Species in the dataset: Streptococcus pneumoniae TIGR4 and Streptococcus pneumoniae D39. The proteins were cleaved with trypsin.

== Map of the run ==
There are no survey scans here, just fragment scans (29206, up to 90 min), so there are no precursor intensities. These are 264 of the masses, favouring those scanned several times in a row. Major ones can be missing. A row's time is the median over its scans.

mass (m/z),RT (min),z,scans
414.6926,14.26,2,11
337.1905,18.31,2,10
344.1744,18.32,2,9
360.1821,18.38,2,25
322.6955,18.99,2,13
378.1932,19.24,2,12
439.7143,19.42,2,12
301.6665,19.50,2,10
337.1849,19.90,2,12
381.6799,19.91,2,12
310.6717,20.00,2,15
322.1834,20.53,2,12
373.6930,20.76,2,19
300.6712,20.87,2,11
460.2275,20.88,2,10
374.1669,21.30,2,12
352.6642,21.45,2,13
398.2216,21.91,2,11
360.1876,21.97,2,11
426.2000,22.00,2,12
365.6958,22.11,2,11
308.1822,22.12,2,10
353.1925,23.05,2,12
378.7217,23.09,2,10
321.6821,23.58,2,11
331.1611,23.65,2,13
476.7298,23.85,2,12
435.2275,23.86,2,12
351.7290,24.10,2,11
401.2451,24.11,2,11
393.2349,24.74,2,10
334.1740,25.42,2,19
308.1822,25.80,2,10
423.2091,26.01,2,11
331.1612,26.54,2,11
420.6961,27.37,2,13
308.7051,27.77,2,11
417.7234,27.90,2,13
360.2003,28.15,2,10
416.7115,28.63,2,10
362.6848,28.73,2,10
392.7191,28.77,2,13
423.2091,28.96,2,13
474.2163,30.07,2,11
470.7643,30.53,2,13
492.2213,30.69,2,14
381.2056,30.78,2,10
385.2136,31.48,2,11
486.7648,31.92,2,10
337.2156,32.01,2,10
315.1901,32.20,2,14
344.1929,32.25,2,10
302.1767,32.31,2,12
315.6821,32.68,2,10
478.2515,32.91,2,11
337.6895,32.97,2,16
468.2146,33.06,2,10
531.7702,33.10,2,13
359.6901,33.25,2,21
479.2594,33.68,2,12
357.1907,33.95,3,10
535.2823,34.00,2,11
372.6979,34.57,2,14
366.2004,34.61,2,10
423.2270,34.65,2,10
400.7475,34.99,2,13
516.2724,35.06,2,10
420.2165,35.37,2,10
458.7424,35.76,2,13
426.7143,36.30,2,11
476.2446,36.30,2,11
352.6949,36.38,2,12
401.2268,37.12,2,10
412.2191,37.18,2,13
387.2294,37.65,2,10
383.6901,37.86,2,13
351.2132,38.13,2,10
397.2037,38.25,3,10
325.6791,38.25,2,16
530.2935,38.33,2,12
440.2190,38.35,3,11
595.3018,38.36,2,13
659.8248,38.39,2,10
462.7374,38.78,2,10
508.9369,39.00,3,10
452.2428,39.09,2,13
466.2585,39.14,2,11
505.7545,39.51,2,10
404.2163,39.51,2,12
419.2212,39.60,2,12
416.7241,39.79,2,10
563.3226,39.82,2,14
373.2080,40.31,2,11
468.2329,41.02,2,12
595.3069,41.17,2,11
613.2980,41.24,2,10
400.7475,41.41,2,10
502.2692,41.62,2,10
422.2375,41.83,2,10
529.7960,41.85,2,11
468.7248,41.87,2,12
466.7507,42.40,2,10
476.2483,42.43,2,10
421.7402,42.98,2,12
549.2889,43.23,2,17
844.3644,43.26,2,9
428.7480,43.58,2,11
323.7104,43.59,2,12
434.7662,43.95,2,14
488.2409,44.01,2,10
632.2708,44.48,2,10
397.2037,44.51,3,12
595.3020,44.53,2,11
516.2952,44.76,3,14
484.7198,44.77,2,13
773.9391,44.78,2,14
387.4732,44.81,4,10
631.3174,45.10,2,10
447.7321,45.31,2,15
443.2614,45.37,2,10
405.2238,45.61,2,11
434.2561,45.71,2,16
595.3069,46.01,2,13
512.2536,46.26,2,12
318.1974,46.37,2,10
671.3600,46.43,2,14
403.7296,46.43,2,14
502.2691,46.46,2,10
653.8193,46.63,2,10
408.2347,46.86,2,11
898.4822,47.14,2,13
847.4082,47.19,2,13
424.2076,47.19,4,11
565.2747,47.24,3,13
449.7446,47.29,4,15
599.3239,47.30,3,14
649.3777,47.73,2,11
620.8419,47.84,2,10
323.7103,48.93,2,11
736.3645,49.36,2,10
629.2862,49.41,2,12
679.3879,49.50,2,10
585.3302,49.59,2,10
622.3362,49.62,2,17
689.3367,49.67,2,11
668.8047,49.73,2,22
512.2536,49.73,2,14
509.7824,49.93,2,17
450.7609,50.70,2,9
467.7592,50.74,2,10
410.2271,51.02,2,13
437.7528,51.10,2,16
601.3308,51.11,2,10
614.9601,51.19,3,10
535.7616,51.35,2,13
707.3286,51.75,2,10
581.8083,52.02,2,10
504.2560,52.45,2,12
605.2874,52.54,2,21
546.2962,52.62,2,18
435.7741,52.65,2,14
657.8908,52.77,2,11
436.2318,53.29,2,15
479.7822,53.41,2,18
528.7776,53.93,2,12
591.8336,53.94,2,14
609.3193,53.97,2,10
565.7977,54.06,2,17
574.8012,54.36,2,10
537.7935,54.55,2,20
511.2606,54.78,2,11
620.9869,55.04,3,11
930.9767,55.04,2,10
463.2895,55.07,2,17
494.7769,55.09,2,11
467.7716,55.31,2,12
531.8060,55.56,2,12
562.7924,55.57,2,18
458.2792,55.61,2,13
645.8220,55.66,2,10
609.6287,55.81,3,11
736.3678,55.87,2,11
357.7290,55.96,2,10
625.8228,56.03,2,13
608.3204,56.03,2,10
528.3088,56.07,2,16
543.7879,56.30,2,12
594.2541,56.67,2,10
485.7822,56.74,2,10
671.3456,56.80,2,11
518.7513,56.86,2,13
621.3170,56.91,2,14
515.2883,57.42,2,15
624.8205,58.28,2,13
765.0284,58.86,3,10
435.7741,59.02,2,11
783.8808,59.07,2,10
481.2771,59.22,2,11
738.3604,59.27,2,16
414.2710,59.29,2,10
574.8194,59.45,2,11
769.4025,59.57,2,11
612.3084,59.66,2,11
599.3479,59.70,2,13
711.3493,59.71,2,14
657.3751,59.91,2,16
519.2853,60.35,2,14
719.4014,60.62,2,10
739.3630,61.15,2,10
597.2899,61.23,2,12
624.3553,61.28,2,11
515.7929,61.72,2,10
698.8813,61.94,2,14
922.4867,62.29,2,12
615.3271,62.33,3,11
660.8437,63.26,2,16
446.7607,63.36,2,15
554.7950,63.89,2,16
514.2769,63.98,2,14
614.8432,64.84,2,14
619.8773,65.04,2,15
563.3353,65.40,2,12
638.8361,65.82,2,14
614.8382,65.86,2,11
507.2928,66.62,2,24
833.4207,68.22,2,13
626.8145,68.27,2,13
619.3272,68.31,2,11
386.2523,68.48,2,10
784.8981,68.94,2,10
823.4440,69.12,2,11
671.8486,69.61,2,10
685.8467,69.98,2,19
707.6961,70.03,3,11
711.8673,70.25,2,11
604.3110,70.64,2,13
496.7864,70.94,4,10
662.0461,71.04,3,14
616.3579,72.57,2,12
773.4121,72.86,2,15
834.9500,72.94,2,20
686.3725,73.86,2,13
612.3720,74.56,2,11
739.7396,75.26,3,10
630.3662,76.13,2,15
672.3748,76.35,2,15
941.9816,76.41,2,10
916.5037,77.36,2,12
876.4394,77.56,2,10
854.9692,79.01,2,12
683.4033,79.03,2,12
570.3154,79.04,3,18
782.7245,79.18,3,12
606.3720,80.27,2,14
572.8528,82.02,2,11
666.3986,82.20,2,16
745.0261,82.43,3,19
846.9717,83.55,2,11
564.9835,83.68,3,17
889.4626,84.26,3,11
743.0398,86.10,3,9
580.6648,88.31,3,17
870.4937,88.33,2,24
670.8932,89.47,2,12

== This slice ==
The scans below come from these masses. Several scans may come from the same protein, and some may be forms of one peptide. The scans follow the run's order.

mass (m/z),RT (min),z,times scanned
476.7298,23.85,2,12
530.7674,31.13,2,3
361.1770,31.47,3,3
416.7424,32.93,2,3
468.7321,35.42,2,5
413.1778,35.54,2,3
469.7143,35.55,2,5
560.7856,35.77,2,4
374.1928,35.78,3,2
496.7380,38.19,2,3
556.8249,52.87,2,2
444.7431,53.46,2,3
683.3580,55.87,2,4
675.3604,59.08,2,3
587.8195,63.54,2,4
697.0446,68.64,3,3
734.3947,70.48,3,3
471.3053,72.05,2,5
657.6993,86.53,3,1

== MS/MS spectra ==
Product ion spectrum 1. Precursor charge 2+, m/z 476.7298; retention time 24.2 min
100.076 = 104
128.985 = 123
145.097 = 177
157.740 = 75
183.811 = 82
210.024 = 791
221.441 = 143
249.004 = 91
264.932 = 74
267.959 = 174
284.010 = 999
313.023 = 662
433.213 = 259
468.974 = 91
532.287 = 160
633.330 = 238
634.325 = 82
Matched peaks: a2 (145.097) | y4 (433.213) | y5 (532.287) | y6 (633.330)
Proposed sequence: ATM[Oxidation]TVNSGR
Chance of being right: 90%

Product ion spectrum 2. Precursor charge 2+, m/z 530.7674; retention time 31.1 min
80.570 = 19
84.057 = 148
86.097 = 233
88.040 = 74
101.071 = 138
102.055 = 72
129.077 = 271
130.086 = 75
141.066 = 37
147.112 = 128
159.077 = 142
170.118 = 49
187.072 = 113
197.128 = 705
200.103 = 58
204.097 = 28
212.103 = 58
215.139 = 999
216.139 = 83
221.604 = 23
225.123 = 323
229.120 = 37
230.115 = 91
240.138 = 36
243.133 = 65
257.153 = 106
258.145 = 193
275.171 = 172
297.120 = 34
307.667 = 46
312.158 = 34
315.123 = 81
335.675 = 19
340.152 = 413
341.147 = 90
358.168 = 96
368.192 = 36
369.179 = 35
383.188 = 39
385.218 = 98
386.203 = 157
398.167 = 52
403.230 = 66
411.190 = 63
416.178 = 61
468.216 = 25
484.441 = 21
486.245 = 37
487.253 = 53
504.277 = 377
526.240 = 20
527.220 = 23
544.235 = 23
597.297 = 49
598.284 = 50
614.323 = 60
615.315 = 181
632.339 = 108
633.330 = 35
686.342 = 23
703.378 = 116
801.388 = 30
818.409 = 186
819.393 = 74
Matched peaks: Imm-L/I (86.097) | Imm-D (88.040) | Imm-Q (101.071) | a1 (102.055) | y1-NH3 (130.086) | y1 (147.112) | internal DA-CO (159.077) | internal DA (187.072) | internal AQ (200.103) | internal QT-H2O (212.103) | a2 (215.139) | a2 iso1 (216.139) | b2-H2O (225.123) | internal ID (229.120) | internal QT (230.115) | b2 (243.133) | y2-NH3 (258.145) | y2 (275.171) | y5-H2O 2+ (307.667) | b3-H2O (340.152) | b3 (358.168) | y3-H2O (385.218) | y3-NH3 (386.203) | y3 (403.230) | b4-H2O (411.190) | internal DAQT (416.178) | y4-NH3 (487.253) | y4 (504.277) | y5-H2O (614.323) | y5-NH3 (615.315) | y5 (632.339) | y6-NH3 (686.342) | y6 (703.378) | y7-NH3 (801.388) | y7 (818.409)
Proposed sequence: EIDAQTQQK
Chance of being right: 99%

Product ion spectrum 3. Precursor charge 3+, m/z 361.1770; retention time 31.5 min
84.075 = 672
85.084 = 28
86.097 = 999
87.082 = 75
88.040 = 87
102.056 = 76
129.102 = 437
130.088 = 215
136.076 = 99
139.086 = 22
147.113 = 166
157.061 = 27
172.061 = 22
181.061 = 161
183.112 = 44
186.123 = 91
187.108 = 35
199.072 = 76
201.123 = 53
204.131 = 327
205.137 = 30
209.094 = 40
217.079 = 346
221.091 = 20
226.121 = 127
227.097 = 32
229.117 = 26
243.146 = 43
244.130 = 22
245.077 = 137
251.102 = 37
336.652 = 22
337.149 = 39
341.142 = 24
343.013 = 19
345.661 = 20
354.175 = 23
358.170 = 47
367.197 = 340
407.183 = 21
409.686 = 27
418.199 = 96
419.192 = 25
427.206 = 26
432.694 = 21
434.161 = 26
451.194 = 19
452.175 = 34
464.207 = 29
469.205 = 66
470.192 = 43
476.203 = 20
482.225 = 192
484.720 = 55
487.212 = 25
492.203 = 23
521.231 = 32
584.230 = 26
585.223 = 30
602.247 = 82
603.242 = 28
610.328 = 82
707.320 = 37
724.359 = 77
Matched peaks: Imm-L/I (86.097) | Imm-D (88.040) | Imm-E (102.056) | y1-H2O (129.102) | y1-NH3 (130.088) | Imm-Y (136.076) | y1 (147.113) | y2-H2O (186.123) | y2-NH3 (187.108) | a2 (201.123) | y2 (204.131) | internal YG (221.091) | b2 (229.117) | internal NK (243.146) | internal KD (244.130) | internal DE (245.077) | y6-NH3 2+ (354.175) | b6 2+ (358.170) | y3 (367.197) | y7-H2O 2+ (418.199) | y7 2+ (427.206) | y8-NH3 2+ (476.203) | y4 (482.225) | y8 2+ (484.720) | internal DENK (487.212) | internal NKDY (521.231) | y6 (724.359)
Proposed sequence: IDENKDYGK
Chance of being right: 99%

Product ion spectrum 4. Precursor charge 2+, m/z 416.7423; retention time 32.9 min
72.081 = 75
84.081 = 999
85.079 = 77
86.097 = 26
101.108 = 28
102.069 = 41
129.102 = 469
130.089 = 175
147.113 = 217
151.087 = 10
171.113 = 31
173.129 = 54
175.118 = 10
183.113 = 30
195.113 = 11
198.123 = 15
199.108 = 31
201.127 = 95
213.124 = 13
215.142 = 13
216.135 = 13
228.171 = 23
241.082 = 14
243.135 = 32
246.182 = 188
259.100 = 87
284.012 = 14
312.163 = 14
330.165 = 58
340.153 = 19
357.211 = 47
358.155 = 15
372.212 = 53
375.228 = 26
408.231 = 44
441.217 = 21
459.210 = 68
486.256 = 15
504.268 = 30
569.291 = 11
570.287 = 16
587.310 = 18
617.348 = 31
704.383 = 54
Matched peaks: Imm-V (72.081) | Imm-K-NH3 (84.081) | Imm-L/I (86.097) | a1 (101.108) | y1-H2O (129.102) | y1-NH3 (130.089) | y1 (147.113) | b2-H2O (198.123) | b2-NH3 (199.108) | b2 (216.135) | y2-H2O (228.171) | y2 (246.182) | internal SLE (330.165) | y3-H2O (357.211) | y3 (375.228) | precursor-NH3 2+ (408.231) | internal SLEE (459.210) | y4-H2O (486.256) | y4 (504.268) | b5-H2O (569.291) | b5 (587.310) | y5 (617.348) | y6 (704.383)
Proposed sequence: KSLEEVK
Chance of being right: 99%

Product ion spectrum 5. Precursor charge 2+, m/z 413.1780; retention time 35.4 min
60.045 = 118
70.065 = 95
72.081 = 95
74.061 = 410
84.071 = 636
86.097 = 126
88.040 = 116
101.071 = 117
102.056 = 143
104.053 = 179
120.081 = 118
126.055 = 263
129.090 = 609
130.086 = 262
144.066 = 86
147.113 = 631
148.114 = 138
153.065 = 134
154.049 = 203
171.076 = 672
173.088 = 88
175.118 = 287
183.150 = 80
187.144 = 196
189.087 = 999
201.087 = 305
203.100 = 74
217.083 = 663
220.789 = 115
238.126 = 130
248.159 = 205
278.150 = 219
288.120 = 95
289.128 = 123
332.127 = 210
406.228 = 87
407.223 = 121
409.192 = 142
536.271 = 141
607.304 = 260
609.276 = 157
Matched peaks: a1 (60.045) | Imm-E (102.056) | Imm-M (104.053) | y1-NH3 (130.086) | y1 (147.113) | a2 (189.087) | b2 (217.083) | b3 (288.120) | internal AEM (332.127) | y3 (409.192) | y5 (609.276)
Proposed sequence: SEAEMMK
Chance of being right: 99%

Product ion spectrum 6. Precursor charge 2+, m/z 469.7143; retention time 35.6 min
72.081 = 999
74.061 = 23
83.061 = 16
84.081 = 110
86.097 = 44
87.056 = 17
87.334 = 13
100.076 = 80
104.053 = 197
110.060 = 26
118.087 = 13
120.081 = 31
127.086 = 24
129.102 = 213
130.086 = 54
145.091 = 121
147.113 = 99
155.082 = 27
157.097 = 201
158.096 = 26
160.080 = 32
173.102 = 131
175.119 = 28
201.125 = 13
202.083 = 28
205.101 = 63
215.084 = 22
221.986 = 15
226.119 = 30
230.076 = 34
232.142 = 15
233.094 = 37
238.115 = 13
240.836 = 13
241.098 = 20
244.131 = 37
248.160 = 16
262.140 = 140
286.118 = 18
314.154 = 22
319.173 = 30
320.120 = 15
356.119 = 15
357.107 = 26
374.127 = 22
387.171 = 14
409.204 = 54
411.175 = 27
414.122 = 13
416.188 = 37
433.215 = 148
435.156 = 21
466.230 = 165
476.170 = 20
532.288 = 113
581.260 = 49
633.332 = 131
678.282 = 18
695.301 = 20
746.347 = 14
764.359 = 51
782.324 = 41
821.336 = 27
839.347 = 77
Matched peaks: Imm-V (72.081) | Imm-K-NH3 (84.081) | Imm-N (87.056) | Imm-F (120.081) | a2 (129.102) | y1-NH3 (130.086) | y1 (147.113) | b2 (157.097) | internal SN (202.083) | b3-H2O (226.119) | internal ND (230.076) | b3 (244.131) | y2 (262.140) | y3 (409.204) | y8-H2O 2+ (411.175) | y4 (466.230) | y5 (581.260) | y6-NH3 (678.282) | y6 (695.301) | y7 (782.324) | y8-H2O (821.336) | y8 (839.347)
Proposed sequence: VGSNDGFDK
Chance of being right: 99%
Likely co-fragmented peptide: ATMTVNSGR (2+, m/z 468.73): y1 (175.119) | y2 (232.142) | y3 (319.173) | y4 (433.215) | y5 (532.288) | y6 (633.332)

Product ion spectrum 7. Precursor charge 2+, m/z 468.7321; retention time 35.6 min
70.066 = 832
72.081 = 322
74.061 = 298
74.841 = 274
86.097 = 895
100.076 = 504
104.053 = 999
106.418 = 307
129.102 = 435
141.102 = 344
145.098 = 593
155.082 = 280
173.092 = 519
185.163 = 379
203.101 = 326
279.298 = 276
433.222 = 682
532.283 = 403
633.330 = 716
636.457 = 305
Compared with scan 1, the neutral mass is about 16.00 Da lighter. Shared peaks include that scan's y4, y5 and y6.
Matched peaks: Imm-V (72.081) | Imm-T (74.061) | Imm-M (104.053) | a2 (145.098) | b2-H2O (155.082) | b2 (173.092) | y4 (433.222) | y5 (532.283) | y6 (633.330)
Proposed sequence: ATMTVNSGR
Chance of being right: 99%

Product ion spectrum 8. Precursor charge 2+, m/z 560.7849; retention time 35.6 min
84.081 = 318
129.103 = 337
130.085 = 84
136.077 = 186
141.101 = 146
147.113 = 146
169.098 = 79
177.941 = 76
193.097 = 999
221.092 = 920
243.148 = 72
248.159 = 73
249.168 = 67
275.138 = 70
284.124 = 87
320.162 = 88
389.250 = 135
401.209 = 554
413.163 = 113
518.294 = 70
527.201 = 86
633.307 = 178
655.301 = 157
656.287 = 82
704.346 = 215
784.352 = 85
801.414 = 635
Matched peaks: Imm-K-NH3 (84.081) | y1-H2O (129.103) | y1-NH3 (130.085) | Imm-Y (136.077) | internal PA-CO (141.101) | y1 (147.113) | internal PA (169.098) | a2 (193.097) | b2 (221.092) | internal PAD (284.124) | b3 (320.162) | y3 (389.250) | y7 2+ (401.209) | y4 (518.294) | internal PADENK (655.301) | y6 (704.346) | y7 (801.414)
Proposed sequence: GYVPADENKK
Chance of being right: 99%

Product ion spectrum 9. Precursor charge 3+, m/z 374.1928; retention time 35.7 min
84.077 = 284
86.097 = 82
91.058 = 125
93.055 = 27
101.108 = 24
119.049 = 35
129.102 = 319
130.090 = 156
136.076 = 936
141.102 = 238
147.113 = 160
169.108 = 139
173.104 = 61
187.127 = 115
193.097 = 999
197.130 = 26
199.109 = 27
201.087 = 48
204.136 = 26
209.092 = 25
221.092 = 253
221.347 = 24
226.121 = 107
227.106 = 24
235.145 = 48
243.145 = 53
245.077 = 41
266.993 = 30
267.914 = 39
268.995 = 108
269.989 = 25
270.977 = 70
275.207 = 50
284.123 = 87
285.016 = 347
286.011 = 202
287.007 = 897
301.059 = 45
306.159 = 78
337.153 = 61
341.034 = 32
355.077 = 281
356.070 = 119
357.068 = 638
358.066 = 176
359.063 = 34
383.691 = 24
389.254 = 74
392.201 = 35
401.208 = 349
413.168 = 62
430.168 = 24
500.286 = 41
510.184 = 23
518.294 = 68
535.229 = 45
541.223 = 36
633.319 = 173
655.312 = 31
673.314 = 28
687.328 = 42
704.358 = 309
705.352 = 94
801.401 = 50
Same neutral mass as scan 8, at another charge and at about the same time. Shared peaks include that scan's b2, y1, y3, y4, y6 and y7 2+.
Matched peaks: Imm-K (101.108) | y1-H2O (129.102) | Imm-Y (136.076) | y1 (147.113) | a2 (193.097) | b2 (221.092) | y2 (275.207) | internal PAD (284.123) | y3 (389.254) | y7-H2O 2+ (392.201) | y7 2+ (401.208) | internal PADE (413.168) | y4-H2O (500.286) | y4 (518.294) | y5 (633.319) | y6-NH3 (687.328) | y6 (704.358)
Proposed sequence: GYVPADENKK
Chance of being right: 99%

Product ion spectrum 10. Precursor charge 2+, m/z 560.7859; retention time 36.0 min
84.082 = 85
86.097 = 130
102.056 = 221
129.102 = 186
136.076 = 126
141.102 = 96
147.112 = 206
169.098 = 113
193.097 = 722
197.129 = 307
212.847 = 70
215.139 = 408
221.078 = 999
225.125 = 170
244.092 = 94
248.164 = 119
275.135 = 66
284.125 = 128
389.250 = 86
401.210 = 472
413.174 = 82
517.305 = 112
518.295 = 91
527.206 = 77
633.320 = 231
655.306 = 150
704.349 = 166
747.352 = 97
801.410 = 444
The same neutral mass as scan 9, at another charge and at about the same time. Recurring here: scan 9's y1, y3, y4, y5, y6 and y7 2+.
Matched peaks: Imm-K-NH3 (84.082) | Imm-E (102.056) | y1-H2O (129.102) | Imm-Y (136.076) | internal PA-CO (141.102) | y1 (147.112) | internal PA (169.098) | a2 (193.097) | internal VP (197.129) | internal EN (244.092) | internal PAD (284.125) | y3 (389.250) | y7 2+ (401.210) | y4 (518.295) | internal PADEN (527.206) | y5 (633.320) | internal PADENK (655.306) | y6 (704.349) | y7 (801.410)
Proposed sequence: GYVPADENKK
Chance of being right: 99%

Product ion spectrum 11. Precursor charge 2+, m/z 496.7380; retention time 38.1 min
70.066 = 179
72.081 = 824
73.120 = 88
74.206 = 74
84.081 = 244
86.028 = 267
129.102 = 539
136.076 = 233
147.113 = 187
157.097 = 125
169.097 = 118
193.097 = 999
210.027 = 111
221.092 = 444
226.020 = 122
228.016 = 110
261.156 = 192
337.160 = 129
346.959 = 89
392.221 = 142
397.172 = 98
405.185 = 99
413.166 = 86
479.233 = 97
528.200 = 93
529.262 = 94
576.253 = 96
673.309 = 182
Against scan 8, this peptide measures about 128.09 Da lighter. Shared peaks include that scan's b2 and y1. Shifted by that mass, divided by the ion's charge: that scan's y3 to 261.156 (y2 here), y6 to 576.253 (y5 here), y7 to 673.309 (y6 here), y7 2+ to 337.160 (y6 2+ here).
Matched peaks: Imm-P (70.066) | Imm-V (72.081) | Imm-K-NH3 (84.081) | y1-H2O (129.102) | Imm-Y (136.076) | y1 (147.113) | internal PA (169.097) | a2 (193.097) | b2 (221.092) | y2 (261.156) | y6 2+ (337.160) | internal PADE (413.166) | y5 (576.253) | y6 (673.309)
Proposed sequence: GYVPADENK
Chance of being right: 99%

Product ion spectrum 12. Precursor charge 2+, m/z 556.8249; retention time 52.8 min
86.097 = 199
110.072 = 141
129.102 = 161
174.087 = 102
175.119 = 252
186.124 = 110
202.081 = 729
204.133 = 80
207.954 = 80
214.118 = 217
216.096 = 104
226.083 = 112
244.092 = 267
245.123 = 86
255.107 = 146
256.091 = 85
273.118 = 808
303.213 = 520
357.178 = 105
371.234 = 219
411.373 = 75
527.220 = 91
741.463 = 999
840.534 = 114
Matched peaks: Imm-L/I (86.097) | a2 (174.087) | y1 (175.119) | b2 (202.081) | a3 (245.123) | b3-H2O (255.107) | b3-NH3 (256.091) | b3 (273.118) | y2 (303.213) | y6 2+ (371.234) | y6 (741.463) | y7 (840.534)
Proposed sequence: NSAVPLLDKR
Chance of being right: 99%

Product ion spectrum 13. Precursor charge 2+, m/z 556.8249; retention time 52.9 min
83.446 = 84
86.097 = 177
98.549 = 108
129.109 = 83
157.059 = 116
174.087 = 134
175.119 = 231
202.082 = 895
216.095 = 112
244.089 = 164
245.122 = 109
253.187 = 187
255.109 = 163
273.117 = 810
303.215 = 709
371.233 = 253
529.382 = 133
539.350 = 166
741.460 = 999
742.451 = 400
The same precursor as scan 12 and at about the same time. Recurring here: scan 12's b2, b3, y1, y2, y6 and y6 2+.
Matched peaks: Imm-L/I (86.097) | a2 (174.087) | y1 (175.119) | b2 (202.082) | a3 (245.122) | b3-H2O (255.109) | b3 (273.117) | y2 (303.215) | y6 2+ (371.233) | y6 (741.460)
Proposed sequence: NSAVPLLDKR
Chance of being right: 99%

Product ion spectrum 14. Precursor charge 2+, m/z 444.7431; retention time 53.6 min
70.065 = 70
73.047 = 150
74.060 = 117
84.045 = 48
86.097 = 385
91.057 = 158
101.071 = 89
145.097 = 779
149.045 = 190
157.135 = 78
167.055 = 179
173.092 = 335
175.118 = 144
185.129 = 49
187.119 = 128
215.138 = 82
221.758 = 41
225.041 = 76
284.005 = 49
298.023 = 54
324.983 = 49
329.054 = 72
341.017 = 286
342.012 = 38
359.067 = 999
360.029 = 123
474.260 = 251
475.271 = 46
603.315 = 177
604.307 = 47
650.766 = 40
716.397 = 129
Matched peaks: a1 (74.060) | Imm-E-H2O (84.045) | Imm-L/I (86.097) | a2 (145.097) | internal AL-CO (157.135) | b2 (173.092) | y1 (175.118) | internal AL (185.129) | y4 (474.260) | y5 (603.315) | y6 (716.397)
Proposed sequence: TALEDALR
Chance of being right: 98%

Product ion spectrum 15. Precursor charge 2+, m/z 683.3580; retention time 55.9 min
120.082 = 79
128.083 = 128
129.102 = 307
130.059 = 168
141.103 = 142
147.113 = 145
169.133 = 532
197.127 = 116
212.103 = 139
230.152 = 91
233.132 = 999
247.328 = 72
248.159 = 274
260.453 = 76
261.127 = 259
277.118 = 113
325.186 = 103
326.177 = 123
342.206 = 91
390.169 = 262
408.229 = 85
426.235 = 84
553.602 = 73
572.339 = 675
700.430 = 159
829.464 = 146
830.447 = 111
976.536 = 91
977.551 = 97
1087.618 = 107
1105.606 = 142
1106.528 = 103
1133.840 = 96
Matched peaks: Imm-F (120.082) | y1-H2O (129.102) | y1 (147.113) | b2-CH4SO (197.127) | internal PN (212.103) | y2-H2O (230.152) | a2 (233.132) | y2 (248.159) | b2 (261.127) | internal EF (277.118) | internal PNI (325.186) | y6-NH3 2+ (342.206) | b3 (390.169) | internal PNIT (426.235) | y5 (572.339) | y6 (700.430) | y7 (829.464) | y8 (976.536) | y9 (1105.606)
Proposed sequence: M[Oxidation]IEFEKPNITK
Chance of being right: 99%

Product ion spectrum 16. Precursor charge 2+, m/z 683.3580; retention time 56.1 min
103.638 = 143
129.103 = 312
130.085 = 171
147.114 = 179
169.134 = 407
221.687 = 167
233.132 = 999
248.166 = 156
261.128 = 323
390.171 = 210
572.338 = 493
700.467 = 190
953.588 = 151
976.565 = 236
Same precursor as scan 15 and at about the same time. Shared peaks include scan 15's b2, b3, y1 and y5.
Matched peaks: y1-H2O (129.103) | y1-NH3 (130.085) | y1 (147.114) | a2 (233.132) | b2 (261.128) | b3 (390.171) | y5 (572.338) | y8 (976.565)
Proposed sequence: M[Oxidation]IEFEKPNITK
Chance of being right: 90%

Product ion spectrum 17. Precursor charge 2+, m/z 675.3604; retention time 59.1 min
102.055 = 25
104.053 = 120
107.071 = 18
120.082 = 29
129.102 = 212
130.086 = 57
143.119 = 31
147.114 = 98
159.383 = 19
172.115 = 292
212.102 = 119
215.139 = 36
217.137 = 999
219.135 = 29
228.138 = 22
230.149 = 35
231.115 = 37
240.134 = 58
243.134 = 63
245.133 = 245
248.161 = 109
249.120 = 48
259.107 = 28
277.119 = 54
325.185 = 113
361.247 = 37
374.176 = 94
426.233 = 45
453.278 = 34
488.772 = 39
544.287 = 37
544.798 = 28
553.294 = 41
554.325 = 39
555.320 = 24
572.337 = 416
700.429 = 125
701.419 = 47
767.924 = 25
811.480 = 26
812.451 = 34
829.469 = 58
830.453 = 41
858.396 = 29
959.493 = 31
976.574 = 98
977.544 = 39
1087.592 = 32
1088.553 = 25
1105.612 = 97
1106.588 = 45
Relative to scan 15, the neutral mass is about 16.00 Da lighter. Shared peaks include that scan's y1, y2, y5, y6 and y7. Shifted by that mass: that scan's b2 to 245.133, b3 to 374.176.
Matched peaks: Imm-E (102.055) | Imm-M (104.053) | Imm-F (120.082) | y1-H2O (129.102) | y1-NH3 (130.086) | y1 (147.114) | internal PN (212.102) | internal IT (215.139) | a2 (217.137) | y2-H2O (230.149) | internal IE (243.134) | b2 (245.133) | y2 (248.161) | internal EF-H2O (259.107) | internal EF (277.119) | internal PNI (325.185) | y3 (361.247) | b3 (374.176) | internal PNIT (426.233) | internal KPNI (453.278) | y8 2+ (488.772) | y9-H2O 2+ (544.287) | y9 2+ (553.294) | y5-H2O (554.325) | y5-NH3 (555.320) | y5 (572.337) | y6 (700.429) | y7-H2O (811.480) | y7-NH3 (812.451) | y7 (829.469) | b7-NH3 (858.396) | y9-H2O (1087.592) | y9-NH3 (1088.553)
Proposed sequence: MIEFEKPNITK
Chance of being right: 99%

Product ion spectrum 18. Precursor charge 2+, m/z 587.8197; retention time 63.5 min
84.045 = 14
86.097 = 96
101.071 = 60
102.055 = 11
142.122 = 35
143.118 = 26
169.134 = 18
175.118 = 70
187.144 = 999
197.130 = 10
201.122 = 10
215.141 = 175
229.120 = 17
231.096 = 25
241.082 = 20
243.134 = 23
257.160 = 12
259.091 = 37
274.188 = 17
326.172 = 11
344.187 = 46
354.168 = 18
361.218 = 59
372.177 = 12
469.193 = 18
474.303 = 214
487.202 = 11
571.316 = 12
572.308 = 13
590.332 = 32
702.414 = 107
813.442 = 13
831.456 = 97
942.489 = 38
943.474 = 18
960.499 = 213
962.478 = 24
Matched peaks: Imm-E-H2O (84.045) | Imm-L/I (86.097) | Imm-E (102.055) | y1 (175.118) | a2 (187.144) | b2-H2O (197.130) | internal LS (201.122) | b2 (215.141) | internal LD (229.120) | internal EE-CO (231.096) | internal EE-H2O (241.082) | internal IE (243.134) | y2-NH3 (257.160) | internal EE (259.091) | y2 (274.188) | b3-H2O (326.172) | b3 (344.187) | internal IEE-H2O (354.168) | y3 (361.218) | internal IEE (372.177) | y4 (474.303) | internal EELD (487.202) | y5-H2O (571.316) | y5-NH3 (572.308) | y6 (702.414) | y7-H2O (813.442) | y7 (831.456) | y8-H2O (942.489) | y8-NH3 (943.474) | y8 (960.499)
Proposed sequence: TIEELDLSVR
Chance of being right: 99%

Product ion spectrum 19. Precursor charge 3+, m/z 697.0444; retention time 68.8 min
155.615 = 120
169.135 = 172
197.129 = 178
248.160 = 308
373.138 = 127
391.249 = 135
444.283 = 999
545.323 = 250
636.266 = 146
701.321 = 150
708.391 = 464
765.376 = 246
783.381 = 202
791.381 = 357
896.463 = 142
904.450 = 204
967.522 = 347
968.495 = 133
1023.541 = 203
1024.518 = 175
Matched peaks: internal PV-CO (169.135) | internal PV (197.129) | y2 (248.160) | y4 (444.283) | y5 (545.323) | y6 (708.391) | b8-H2O (765.376) | b10 (967.522) | y9 (1023.541)
Proposed sequence: KDNAPVGTLAVDSIYTPVTK
Chance of being right: 90%

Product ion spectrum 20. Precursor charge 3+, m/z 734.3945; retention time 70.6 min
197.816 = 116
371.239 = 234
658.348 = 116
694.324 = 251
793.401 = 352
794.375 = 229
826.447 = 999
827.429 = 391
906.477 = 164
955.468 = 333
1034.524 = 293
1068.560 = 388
Matched peaks: y3 (371.239) | y6 (658.348) | b8 (694.324) | b9 (793.401) | y8 (826.447) | b10 (906.477) | y9 (955.468) | b12 (1034.524) | y10 (1068.560)
Proposed sequence: NSHVGAGAVLAGVIEPASAEPVR
Chance of being right: 90%

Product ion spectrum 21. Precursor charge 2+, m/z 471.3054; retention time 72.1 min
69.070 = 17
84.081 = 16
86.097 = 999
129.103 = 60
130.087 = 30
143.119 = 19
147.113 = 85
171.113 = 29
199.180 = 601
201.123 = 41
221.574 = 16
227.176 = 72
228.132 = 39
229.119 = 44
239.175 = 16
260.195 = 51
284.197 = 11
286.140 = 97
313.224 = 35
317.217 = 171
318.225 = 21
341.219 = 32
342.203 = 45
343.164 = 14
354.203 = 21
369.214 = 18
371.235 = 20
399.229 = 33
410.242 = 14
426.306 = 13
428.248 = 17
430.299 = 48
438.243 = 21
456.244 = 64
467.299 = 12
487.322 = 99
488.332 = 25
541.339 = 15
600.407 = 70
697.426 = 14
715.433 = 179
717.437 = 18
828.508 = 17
Matched peaks: Imm-K-NH3 (84.081) | Imm-L/I (86.097) | y1-H2O (129.103) | y1-NH3 (130.087) | internal LG-CO (143.119) | y1 (147.113) | internal LG (171.113) | a2 (199.180) | internal ID-CO (201.123) | b2 (227.176) | internal GLG (228.132) | internal ID (229.119) | y2 (260.195) | internal LGL (284.197) | internal DLG (286.140) | y3 (317.217) | internal LGLG (341.219) | b3 (342.203) | y4 (430.299) | y5 (487.322) | y6 (600.407) | y7-H2O (697.426) | y7 (715.433) | y8 (828.508)
Proposed sequence: LIDLGLGLK
Chance of being right: 99%

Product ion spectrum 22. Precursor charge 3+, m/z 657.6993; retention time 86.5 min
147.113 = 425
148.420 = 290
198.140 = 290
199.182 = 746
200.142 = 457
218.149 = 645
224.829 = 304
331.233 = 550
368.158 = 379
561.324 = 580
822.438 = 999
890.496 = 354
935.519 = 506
Matched peaks: y1 (147.113) | a2 (199.182) | y2 (218.149) | y3 (331.233) | internal TEH (368.158) | y5 (561.324) | b7 (822.438) | b8 (935.519)
Proposed sequence: ILTEHLDLFTNLTEIAK
Chance of being right: 45%
Runners-up: ILTEHLDLFTNLTELAK [45%]

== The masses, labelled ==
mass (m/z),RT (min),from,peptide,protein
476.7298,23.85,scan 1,ATM[Oxidation]TVNSGR,rpoA
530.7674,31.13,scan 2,EIDAQTQQK,dapH
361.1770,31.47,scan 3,IDENKDYGK,rpoA
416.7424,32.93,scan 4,KSLEEVK,rpoA
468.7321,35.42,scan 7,ATMTVNSGR,rpoA
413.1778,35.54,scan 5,SEAEMMK,rpoA
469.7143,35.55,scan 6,VGSNDGFDK,rpoA
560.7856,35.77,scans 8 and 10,GYVPADENKK,rpoA
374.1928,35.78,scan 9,GYVPADENKK,rpoA
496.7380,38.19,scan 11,GYVPADENK,rpoA
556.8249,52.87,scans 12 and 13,NSAVPLLDKR,dapH
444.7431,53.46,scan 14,TALEDALR,dapH
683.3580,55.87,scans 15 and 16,M[Oxidation]IEFEKPNITK,rpoA
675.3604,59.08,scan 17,MIEFEKPNITK,rpoA
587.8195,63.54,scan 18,TIEELDLSVR,rpoA
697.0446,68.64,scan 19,KDNAPVGTLAVDSIYTPVTK,rpoA
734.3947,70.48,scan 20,NSHVGAGAVLAGVIEPASAEPVR,dapH
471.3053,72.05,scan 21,LIDLGLGLK,rpoA
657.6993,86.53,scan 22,ILTEHLDLFTNLTEIAK (I or L uncertain),rpoA

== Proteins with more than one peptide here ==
- Scans 1, 3, 4, 5, 6, 7, 8, 9, 10, 11, 15, 16, 17, 18, 19, 21 and 22: 12 peptides of DNA-directed RNA polymerase subunit alpha (rpoA, Q04ML1). These scans cover residues 1-20, 136-173, 183-191, 214-230, 250-259, 279-285, 292-298 and 301-309 of its 311 residues.
- Scans 2, 12, 13, 14 and 20: 4 peptides of 2,3,4,5-tetrahydropyridine-2,6-dicarboxylate N-acetyltransferase (dapH, Q04I77). These scans cover residues 75-84, 141-163 and 214-230 of its 232 residues.